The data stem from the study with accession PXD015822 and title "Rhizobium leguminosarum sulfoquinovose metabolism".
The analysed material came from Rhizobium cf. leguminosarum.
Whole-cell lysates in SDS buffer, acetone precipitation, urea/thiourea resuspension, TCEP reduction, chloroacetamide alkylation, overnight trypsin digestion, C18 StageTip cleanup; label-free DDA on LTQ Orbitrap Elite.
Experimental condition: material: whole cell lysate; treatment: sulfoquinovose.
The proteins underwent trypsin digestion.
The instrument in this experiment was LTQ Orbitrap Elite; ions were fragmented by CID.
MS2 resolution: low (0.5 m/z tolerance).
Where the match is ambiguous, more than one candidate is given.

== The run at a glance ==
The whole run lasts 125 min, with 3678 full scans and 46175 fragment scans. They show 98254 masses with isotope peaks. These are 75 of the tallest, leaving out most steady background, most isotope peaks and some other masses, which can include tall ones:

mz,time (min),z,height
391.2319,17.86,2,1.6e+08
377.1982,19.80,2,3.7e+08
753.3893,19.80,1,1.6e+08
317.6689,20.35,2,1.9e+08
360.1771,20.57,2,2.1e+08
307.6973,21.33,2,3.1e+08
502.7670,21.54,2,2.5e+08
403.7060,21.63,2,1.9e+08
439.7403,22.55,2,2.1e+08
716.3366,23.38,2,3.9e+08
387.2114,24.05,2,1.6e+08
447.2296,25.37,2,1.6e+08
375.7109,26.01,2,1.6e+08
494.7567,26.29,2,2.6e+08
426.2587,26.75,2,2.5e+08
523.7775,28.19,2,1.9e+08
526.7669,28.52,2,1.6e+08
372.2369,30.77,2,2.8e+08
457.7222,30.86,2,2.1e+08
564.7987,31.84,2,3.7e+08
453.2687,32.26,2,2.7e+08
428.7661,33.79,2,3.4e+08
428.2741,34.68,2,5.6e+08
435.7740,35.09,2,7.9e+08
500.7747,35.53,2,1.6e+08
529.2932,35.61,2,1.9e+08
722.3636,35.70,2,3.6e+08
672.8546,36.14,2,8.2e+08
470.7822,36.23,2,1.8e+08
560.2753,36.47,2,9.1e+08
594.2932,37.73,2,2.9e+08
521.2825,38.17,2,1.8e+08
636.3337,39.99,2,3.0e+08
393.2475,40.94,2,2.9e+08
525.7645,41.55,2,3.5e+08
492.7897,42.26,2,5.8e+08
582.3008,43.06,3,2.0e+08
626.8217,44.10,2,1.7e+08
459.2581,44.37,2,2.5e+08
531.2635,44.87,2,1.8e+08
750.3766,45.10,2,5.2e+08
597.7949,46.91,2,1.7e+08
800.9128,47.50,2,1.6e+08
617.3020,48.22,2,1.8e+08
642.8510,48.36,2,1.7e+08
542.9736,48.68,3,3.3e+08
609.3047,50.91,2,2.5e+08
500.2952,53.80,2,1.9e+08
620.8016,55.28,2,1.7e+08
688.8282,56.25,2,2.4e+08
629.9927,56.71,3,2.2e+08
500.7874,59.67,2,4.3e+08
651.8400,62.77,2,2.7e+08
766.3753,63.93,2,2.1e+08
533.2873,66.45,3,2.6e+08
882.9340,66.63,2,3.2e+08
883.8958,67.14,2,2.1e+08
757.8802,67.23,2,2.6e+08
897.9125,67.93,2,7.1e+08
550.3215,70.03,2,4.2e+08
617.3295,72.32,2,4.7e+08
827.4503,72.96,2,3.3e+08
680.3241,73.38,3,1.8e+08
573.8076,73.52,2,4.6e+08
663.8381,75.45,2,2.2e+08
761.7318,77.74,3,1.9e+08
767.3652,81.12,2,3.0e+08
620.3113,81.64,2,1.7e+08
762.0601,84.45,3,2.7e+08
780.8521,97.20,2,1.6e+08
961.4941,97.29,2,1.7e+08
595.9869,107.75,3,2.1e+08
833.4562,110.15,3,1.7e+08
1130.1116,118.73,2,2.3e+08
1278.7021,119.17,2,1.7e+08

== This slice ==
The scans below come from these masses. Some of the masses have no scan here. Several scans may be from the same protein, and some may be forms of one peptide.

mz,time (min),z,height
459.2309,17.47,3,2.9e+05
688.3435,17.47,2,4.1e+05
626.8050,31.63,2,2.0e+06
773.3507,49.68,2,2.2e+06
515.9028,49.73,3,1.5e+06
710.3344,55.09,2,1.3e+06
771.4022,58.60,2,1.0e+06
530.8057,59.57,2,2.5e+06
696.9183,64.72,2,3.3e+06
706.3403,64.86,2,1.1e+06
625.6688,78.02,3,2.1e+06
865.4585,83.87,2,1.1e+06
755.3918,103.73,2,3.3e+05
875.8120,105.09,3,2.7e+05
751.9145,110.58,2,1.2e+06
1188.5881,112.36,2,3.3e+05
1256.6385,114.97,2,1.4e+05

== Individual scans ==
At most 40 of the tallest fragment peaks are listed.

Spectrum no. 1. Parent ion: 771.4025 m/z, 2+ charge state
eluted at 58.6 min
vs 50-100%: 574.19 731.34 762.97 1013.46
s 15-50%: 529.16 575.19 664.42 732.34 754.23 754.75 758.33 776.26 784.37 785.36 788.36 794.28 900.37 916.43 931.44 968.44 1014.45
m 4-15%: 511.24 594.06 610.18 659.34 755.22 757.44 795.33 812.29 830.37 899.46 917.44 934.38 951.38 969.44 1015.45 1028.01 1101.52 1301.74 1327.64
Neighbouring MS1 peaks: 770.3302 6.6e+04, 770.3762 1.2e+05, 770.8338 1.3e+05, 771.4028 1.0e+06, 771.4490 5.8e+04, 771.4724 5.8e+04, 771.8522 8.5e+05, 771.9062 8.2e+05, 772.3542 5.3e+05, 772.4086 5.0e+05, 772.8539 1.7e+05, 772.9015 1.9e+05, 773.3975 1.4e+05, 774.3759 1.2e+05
Assigned peaks: y5 at 574.19, y7 at 784.37, y8 at 899.46, y9 at 1013.46, y12 at 1327.64, y12(2+) at 664.42, b5 at 529.16, b7 at 758.33, b9 at 968.44, b5-H2O at 511.24, b9-NH3 at 951.38, y5+i at 575.19, y7+i at 785.36, b9+i at 969.44, y9+i at 1014.45
Proposed peptide: TLSNINDPLPQAMK
P(correct): 0.90
Source protein: Ethanolamine permease (eat, A0A444HUM1, Rhizobium leguminosarum)

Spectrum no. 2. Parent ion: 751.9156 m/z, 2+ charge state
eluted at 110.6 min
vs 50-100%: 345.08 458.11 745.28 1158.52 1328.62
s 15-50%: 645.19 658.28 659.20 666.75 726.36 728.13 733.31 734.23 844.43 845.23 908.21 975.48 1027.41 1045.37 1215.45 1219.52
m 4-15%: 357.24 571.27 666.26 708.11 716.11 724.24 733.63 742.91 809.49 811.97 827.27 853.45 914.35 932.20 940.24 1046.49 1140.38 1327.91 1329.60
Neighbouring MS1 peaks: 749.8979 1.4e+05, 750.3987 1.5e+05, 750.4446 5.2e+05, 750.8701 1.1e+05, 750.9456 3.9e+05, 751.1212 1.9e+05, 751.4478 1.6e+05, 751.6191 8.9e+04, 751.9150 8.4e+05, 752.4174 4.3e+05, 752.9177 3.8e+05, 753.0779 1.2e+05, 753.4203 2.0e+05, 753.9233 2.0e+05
Assigned peaks: y3 at 345.08, y4 at 458.11, y5 at 571.27, y6 at 658.28, y7 at 745.28, y8 at 844.43, y9 at 975.48, y11 at 1219.52, y12(2+) at 666.75, b9 at 932.20, b10 at 1045.37, b11 at 1158.52, b12 at 1215.45, b13 at 1328.62, b8-H2O at 827.27, b9-H2O at 914.35, b10-H2O at 1027.41, b11-H2O at 1140.38, parent-H2O(2+) at 742.91, b10+i at 1046.49, b13+i at 1329.60
Proposed peptide: AVIDEMVSSIIGIR
P(correct): 0.99
Source protein: LacI family DNA-binding transcriptional regulator (ELH90_36125, A0A7M3DJN7, Rhizobium leguminosarum)

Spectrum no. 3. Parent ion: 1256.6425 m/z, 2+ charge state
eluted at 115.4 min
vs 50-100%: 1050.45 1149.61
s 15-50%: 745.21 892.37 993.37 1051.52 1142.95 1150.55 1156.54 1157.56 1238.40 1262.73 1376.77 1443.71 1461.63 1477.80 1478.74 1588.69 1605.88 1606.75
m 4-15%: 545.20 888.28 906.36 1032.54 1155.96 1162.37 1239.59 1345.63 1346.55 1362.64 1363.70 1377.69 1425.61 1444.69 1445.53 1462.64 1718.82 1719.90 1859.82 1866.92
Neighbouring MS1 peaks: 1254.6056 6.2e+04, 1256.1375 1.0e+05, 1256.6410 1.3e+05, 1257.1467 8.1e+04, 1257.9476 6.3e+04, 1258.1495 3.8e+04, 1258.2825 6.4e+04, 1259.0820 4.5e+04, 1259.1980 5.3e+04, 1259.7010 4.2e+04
Assigned peaks: y5 at 545.20, y7 at 745.21, y8 at 892.37, y9 at 993.37, y10 at 1050.45, y11 at 1149.61, y12 at 1262.73, y13 at 1376.77, y14 at 1477.80, y15 at 1605.88, y16 at 1718.82, y22(2+) at 1156.54, b9 at 906.36, b13 at 1362.64, b14 at 1461.63, y10-H2O at 1032.54, y15-NH3 at 1588.69, b9-H2O at 888.28, b13-NH3 at 1345.63, b14-H2O at 1443.71, y10+i at 1051.52, y11+i at 1150.55, b13-NH3+i at 1346.55, b13+i at 1363.70, y13+i at 1377.69, b14+i at 1462.64, y14+i at 1478.74, y15+i at 1606.75, y16+i at 1719.90
Proposed peptide: SISGADDFIQTNIVGTFSLLDAAR as its M+1 isotope
P(correct): 0.90
Next best: SISGADDFIQTN[Deamidated]IVGTFSLLDAAR, 0.05
Source protein: dTDP-glucose 4,6-dehydratase (rfbB, A0A7Y2W4U7, Rhizobium laguerreae)

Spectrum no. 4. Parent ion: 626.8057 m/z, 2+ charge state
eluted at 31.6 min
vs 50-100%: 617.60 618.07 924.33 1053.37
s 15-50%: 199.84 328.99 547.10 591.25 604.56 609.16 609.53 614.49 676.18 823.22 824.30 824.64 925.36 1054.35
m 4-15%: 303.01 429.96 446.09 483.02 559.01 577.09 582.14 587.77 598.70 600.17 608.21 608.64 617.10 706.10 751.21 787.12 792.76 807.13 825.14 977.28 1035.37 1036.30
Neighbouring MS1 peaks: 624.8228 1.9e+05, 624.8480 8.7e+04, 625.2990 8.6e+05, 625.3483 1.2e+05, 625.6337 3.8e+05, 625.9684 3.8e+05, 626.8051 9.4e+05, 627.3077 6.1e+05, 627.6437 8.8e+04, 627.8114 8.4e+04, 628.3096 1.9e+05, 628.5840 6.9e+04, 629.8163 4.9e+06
Assigned peaks: y4 at 446.09, y5 at 547.10, y6 at 676.18, y7 at 823.22, y8 at 924.33, y9 at 1053.37, y10(2+) at 591.25, b2 at 199.84, b3 at 328.99, b4 at 429.96, b5 at 577.09, b6 at 706.10, b7 at 807.13, b9 at 977.28, y9-H2O at 1035.37, y10-H2O(2+) at 582.14, b5-H2O at 559.01, parent-H2O(2+) at 617.60, y7+i at 824.30, y8+i at 925.36, y9+i at 1054.35
Proposed peptide: AQETFETGIEK
P(correct): 0.99
Source protein: dTDP-glucose 4,6-dehydratase (rfbB, A0A7Y2W4U7, Rhizobium laguerreae)

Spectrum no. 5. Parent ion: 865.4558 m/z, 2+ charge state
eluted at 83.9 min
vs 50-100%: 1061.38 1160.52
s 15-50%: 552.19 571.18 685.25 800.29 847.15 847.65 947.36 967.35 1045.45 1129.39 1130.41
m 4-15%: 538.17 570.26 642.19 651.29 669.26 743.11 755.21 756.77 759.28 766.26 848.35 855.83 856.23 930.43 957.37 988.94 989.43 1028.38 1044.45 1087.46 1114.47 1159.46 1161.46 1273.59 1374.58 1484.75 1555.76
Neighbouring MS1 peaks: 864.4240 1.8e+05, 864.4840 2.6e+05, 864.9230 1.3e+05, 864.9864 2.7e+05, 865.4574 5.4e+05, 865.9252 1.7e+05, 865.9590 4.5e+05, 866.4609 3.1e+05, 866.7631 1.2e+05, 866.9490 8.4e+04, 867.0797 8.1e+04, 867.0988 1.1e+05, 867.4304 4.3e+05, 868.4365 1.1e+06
Assigned peaks: y5 at 571.18, y6 at 685.25, y7 at 800.29, y8 at 947.36, y9 at 1061.38, y10 at 1160.52, y11 at 1273.59, y12 at 1374.58, b5 at 570.26, b6 at 669.26, b8 at 930.43, b9 at 1045.45, b10 at 1159.46, b13 at 1484.75, b14 at 1555.76, y9-NH3 at 1044.45, b5-H2O at 552.19, b6-H2O at 651.29, b7-NH3 at 766.26, b9-NH3 at 1028.38, parent-H2O(2+) at 856.23, y10+i at 1161.46
Proposed peptide: LLETIVNFDNPEVAR
P(correct): 0.99
Source protein: LacI family DNA-binding transcriptional regulator (ELH90_36125, A0A7M3DJN7, Rhizobium leguminosarum)

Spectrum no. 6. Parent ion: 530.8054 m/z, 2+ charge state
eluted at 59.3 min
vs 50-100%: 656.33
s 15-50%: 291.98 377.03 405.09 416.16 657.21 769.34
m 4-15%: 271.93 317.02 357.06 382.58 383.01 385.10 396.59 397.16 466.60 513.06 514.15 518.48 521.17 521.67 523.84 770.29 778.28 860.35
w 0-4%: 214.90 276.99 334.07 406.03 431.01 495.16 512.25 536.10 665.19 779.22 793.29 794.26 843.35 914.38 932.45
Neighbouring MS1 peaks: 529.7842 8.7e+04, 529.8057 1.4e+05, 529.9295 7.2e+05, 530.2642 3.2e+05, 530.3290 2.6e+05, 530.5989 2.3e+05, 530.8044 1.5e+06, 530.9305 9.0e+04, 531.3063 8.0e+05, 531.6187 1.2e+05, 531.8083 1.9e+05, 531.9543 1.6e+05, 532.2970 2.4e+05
Assigned peaks: y6 at 656.33, y7 at 769.34, y7(2+) at 385.10, y8 at 932.45, y8(2+) at 466.60, y9(2+) at 495.16, b3 at 291.98, b4 at 405.09, b8 at 843.35, a4 at 377.03, parent-H2O(2+) at 521.67, b4+i at 406.03, y6+i at 657.21, y7+i at 770.29
Proposed peptide: AGYLPEVLAK
P(correct): 0.90
Source protein: Ethanolamine permease (eat, A0A444HUM1, Rhizobium leguminosarum)

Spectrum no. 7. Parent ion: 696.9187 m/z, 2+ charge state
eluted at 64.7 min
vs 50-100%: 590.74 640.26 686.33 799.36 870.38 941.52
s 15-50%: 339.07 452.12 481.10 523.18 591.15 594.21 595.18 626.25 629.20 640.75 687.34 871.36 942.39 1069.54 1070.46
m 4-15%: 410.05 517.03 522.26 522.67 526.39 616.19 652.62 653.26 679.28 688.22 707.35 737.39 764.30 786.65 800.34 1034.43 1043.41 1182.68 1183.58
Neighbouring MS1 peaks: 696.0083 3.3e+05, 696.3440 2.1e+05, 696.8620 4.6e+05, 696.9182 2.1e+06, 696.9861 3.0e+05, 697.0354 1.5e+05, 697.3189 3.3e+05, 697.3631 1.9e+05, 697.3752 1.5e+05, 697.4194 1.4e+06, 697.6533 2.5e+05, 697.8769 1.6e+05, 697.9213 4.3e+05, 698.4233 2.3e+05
Assigned peaks: y6 at 629.20, y7 at 686.33, y8 at 799.36, y9 at 870.38, y10 at 941.52, y11 at 1069.54, y12 at 1182.68, y13(2+) at 640.26, b4 at 452.12, b5 at 523.18, b6 at 594.21, b7 at 707.35, b8 at 764.30, b11 at 1034.43, b6+i at 595.18, y7+i at 687.34, y8+i at 800.34, y9+i at 871.36, y10+i at 942.39, y11+i at 1070.46, y12+i at 1183.58
Proposed peptide: IPIQAAIGGNVIAR
P(correct): 0.99
Source protein: Elongation factor 4 (lepA, B5ZXQ5, Rhizobium leguminosarum)

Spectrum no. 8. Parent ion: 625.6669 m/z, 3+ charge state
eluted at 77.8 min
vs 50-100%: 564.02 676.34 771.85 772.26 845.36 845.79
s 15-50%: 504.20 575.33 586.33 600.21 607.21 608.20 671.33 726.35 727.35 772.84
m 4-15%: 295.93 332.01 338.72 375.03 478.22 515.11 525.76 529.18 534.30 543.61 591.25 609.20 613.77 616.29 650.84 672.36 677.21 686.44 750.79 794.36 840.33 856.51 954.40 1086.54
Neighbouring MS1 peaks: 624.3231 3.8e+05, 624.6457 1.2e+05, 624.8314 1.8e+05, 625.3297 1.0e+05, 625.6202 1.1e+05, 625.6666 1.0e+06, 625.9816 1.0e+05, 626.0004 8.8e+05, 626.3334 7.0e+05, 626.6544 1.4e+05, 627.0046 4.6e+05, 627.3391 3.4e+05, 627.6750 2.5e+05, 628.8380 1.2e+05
Assigned peaks: y3 at 375.03, y4 at 504.20, y5 at 575.33, y6 at 676.34, y6(2+) at 338.72, y15(2+) at 845.36, b8 at 856.51, b10 at 1086.54, b10(2+) at 543.61, b11(2+) at 600.21, b12(2+) at 650.84, b13(2+) at 686.44, b14(2+) at 750.79, b15(2+) at 794.36, b11-H2O(2+) at 591.25, y6+i at 677.21
Proposed peptide: GKPDIVFVDDITAESLR
P(correct): 0.99
Source protein: LacI family DNA-binding transcriptional regulator (ELH90_36125, A0A7M3DJN7, Rhizobium leguminosarum)

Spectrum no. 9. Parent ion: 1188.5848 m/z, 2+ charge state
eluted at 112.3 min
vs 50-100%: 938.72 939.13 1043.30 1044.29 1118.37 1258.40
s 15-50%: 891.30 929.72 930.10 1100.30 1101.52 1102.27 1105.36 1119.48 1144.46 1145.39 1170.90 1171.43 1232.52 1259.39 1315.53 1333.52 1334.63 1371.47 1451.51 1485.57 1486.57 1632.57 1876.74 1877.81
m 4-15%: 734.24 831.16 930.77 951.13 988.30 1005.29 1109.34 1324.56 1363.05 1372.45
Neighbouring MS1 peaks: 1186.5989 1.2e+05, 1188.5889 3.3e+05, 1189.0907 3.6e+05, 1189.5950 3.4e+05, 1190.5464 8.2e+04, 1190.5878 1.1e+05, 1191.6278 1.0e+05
Assigned peaks: y7 at 831.16, y9 at 1043.30, y10 at 1144.46, y11 at 1258.40, y12 at 1371.47, y13 at 1485.57, y14 at 1632.57, y16 at 1876.74, y16(2+) at 939.13, y19(2+) at 1109.34, b8 at 891.30, b9 at 1005.29, b10 at 1118.37, b11 at 1232.52, b12 at 1333.52, y13-H2O(2+) at 734.24, b9-NH3 at 988.30, b12-H2O at 1315.53, b10-H2O or y19-H2O(2+) at 1100.30, y9+i at 1044.29, b10+i at 1119.48, y10+i at 1145.39, y11+i at 1259.39, b12+i at 1334.63, y12+i at 1372.45, y13+i at 1486.57, y16+i at 1877.81
Proposed peptide: ASLLDPFFNINTPDDLVEAER
P(correct): 0.90
Source protein: Molybdenum cofactor guanylyltransferase (mobA, A0A7Z0DTV9, Rhizobium leguminosarum)

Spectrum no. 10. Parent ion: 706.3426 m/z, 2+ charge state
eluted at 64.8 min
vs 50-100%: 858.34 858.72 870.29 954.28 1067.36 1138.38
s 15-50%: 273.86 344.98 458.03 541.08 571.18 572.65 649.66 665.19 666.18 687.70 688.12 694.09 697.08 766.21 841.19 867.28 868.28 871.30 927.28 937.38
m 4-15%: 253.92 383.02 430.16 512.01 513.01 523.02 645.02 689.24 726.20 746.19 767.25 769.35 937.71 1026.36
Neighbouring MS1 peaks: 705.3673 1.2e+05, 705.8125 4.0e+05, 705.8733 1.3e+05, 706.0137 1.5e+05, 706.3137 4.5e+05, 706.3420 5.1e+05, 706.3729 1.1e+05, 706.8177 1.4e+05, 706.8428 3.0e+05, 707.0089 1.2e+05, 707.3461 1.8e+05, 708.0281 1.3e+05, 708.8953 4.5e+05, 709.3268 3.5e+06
Assigned peaks: y4 at 512.01, y6 at 726.20, y7 at 841.19, y8 at 954.28, y9 at 1067.36, y10 at 1138.38, y11(2+) at 649.66, b2 at 273.86, b3 at 344.98, b4 at 458.03, b5 at 571.18, a4 at 430.16, parent-H2O(2+) at 697.08
Proposed peptide: IC[Carbamidomethyl]AILDDVYSDK
P(correct): 0.99
Source protein: dTDP-glucose 4,6-dehydratase (rfbB, A0A7Y2W4U7, Rhizobium laguerreae)

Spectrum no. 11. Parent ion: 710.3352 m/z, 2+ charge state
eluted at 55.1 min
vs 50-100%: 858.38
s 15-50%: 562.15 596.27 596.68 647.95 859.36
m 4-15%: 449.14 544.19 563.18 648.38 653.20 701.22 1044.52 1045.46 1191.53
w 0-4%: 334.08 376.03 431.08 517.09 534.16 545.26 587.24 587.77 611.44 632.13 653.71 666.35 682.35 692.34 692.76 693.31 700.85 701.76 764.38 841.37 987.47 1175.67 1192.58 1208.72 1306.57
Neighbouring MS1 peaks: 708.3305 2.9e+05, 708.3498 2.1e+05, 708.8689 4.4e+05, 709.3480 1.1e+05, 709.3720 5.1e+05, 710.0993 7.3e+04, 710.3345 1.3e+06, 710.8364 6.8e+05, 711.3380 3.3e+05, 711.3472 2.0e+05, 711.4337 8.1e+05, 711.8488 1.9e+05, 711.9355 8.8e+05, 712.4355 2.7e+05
Assigned peaks: y7 at 858.38, y8 at 987.47, y9 at 1044.52, y10 at 1191.53, y10(2+) at 596.27, y11 at 1306.57, y11(2+) at 653.71, b3 at 376.03, b5 at 562.15, y7-NH3 at 841.37, y10-H2O(2+) at 587.24, b5-H2O at 544.19, a5 at 534.16, parent-H2O(2+) at 701.22, b5-H2O+i at 545.26, b5+i at 563.18, y7+i at 859.36, y9+i at 1045.46, y10+i at 1192.58
Proposed peptide: IDFGEPEENLEK
P(correct): 0.99
Source protein: 1,4-alpha-glucan branching enzyme (HLI17_24570, A0A7Y2W7L4, Rhizobium laguerreae)

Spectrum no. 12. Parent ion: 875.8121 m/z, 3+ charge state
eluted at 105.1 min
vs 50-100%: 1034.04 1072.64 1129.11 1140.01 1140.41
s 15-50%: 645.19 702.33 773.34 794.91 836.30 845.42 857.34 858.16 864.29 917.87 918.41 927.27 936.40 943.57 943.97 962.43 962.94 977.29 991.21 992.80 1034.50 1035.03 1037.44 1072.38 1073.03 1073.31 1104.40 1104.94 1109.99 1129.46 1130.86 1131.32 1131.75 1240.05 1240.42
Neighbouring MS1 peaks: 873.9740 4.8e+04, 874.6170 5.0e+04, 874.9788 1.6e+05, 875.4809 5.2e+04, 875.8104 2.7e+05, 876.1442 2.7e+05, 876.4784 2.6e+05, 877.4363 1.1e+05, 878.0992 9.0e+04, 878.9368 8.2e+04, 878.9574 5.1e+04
Assigned peaks: y7 at 702.33, y8 at 773.34, y9 at 936.40, y10 at 1037.44, b9 at 864.29, b16(2+) at 794.91, b17(2+) at 845.42, b18(2+) at 927.27, b19(2+) at 962.43, b20(2+) at 991.21, b22(2+) at 1104.40, b23(2+) at 1140.01, b25(2+) at 1240.42, y23-H2O(2+) at 1129.46, y6 or b13(2+) at 645.19
Proposed peptide: HLVSGIGAEVLNVDALTYAGNLASLK
P(correct): 0.90
Source protein: dTDP-glucose 4,6-dehydratase (rfbB, A0A7Y2W4U7, Rhizobium laguerreae)

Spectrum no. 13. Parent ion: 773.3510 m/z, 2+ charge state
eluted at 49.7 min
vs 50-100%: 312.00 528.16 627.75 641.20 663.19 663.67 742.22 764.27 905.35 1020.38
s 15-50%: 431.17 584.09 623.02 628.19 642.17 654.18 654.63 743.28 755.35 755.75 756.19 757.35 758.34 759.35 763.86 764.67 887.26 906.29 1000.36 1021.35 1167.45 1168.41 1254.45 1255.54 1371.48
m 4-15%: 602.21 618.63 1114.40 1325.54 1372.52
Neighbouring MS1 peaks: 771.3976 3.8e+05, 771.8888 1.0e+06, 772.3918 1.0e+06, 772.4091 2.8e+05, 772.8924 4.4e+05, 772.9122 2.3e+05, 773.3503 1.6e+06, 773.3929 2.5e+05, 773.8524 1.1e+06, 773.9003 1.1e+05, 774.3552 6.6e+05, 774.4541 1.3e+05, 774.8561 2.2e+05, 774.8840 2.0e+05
Assigned peaks: y2 at 312.00, y4 at 528.16, y6 at 742.22, y7 at 905.35, y8 at 1020.38, y9 at 1167.45, y9(2+) at 584.09, y10 at 1254.45, y10(2+) at 627.75, y11 at 1325.54, y11(2+) at 663.19, b12 at 1371.48, y11-H2O(2+) at 654.18, b8-H2O at 887.26, b9-H2O at 1000.36, y5 or b6 at 641.20, parent-H2O(2+) at 764.27, y6+i at 743.28, y7+i at 906.29, y8+i at 1021.35, y9+i at 1168.41, b12+i at 1372.52
Proposed peptide: GYASFDYTLTDHR
P(correct): 0.99
Source protein: Elongation factor 4 (lepA, B5ZXQ5, Rhizobium leguminosarum)

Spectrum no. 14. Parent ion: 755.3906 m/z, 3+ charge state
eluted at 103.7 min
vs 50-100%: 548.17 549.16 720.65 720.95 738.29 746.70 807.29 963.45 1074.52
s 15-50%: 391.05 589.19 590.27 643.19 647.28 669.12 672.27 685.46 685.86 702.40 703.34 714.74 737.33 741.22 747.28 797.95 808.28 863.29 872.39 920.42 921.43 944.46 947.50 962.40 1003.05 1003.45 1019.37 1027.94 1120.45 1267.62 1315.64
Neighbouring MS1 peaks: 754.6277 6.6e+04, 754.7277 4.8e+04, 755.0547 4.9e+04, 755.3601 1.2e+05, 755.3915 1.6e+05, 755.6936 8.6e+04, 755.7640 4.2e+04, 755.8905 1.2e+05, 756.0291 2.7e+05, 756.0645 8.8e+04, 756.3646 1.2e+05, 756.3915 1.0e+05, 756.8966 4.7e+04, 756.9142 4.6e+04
Assigned peaks: no ion series assigned
Proposed peptide: no peptide assigned

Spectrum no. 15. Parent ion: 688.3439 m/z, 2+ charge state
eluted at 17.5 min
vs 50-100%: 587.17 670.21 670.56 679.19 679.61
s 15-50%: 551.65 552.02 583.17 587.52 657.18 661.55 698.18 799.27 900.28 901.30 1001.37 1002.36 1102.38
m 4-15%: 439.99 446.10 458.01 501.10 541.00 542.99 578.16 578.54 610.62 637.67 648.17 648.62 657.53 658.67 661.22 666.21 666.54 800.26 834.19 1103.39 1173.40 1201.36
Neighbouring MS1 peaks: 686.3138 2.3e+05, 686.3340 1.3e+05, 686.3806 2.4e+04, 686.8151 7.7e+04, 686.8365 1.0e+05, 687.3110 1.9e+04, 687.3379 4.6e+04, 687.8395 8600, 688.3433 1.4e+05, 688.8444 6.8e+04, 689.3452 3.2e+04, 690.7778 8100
Assigned peaks: y4 at 446.10, y5 at 583.17, y6 at 698.18, y7 at 799.27, y8 at 900.28, y9 at 1001.37, y9(2+) at 501.10, y10 at 1102.38, y10(2+) at 551.65, y11 at 1173.40, y11(2+) at 587.17, y12(2+) at 637.67, b12 at 1201.36, y11-H2O(2+) at 578.16, b5-H2O at 458.01, parent-H2O(2+) at 679.61, y7+i at 800.26, y8+i at 901.30, y9+i at 1002.36, y10+i at 1103.39
Proposed peptide: TTATTTTDHSAIR
P(correct): 0.99
Source protein: 1,4-alpha-glucan branching enzyme (HLI17_24570, A0A7Y2W7L4, Rhizobium laguerreae)

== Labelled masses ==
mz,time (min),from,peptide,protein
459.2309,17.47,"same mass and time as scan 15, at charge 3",TTATTTTDHSAIR,"1,4-alpha-glucan branching enzyme (A0A7Y2W7L4)"
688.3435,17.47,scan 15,TTATTTTDHSAIR,"1,4-alpha-glucan branching enzyme (A0A7Y2W7L4)"
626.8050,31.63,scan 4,AQETFETGIEK,rfbB
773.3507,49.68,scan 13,GYASFDYTLTDHR,lepA
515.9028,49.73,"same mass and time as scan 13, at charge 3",GYASFDYTLTDHR,lepA
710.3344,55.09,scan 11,IDFGEPEENLEK,"1,4-alpha-glucan branching enzyme (A0A7Y2W7L4)"
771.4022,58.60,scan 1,TLSNINDPLPQAMK,eat
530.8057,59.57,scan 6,AGYLPEVLAK,eat
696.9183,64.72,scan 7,IPIQAAIGGNVIAR,lepA
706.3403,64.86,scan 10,IC[Carbamidomethyl]AILDDVYSDK,rfbB
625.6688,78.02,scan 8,GKPDIVFVDDITAESLR,LacI family DNA-binding transcriptional regulator (A0A7M3DJN7)
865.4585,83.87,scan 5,LLETIVNFDNPEVAR,LacI family DNA-binding transcriptional regulator (A0A7M3DJN7)
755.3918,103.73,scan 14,unassigned,-
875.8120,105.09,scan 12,HLVSGIGAEVLNVDALTYAGNLASLK,rfbB
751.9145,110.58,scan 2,AVIDEMVSSIIGIR,LacI family DNA-binding transcriptional regulator (A0A7M3DJN7)
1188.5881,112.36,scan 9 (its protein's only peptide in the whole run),ASLLDPFFNINTPDDLVEAER,mobA (rests on one peptide)
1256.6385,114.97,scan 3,SISGADDFIQTNIVGTFSLLDAAR as its M+1 isotope,rfbB

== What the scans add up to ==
- Scans 1 and 6: 2 peptides of Ethanolamine permease (eat, A0A444HUM1, Rhizobium leguminosarum). These scans cover residues 258-271 and 313-322 of its 455 residues.
- Scans 2, 5 and 8: 3 peptides of LacI family DNA-binding transcriptional regulator (ELH90_36125, A0A7M3DJN7, Rhizobium leguminosarum). These scans cover residues 101-117, 227-241 and 314-327 of its 347 residues.
- Scans 3, 4, 10 and 12: 4 peptides of dTDP-glucose 4,6-dehydratase (rfbB, A0A7Y2W4U7, Rhizobium laguerreae). These scans cover residues 19-44, 89-112, 264-275 and 310-320 of its 351 residues.
- Scans 7 and 13: 2 peptides of Elongation factor 4 (lepA, B5ZXQ5, Rhizobium leguminosarum). These scans cover residues 477-489 and 539-552 of its 610 residues.
- Scans 11 and 15: 2 peptides of 1,4-alpha-glucan branching enzyme (HLI17_24570, A0A7Y2W7L4, Rhizobium laguerreae). These scans cover residues 2-14 and 38-49 of its 86 residues.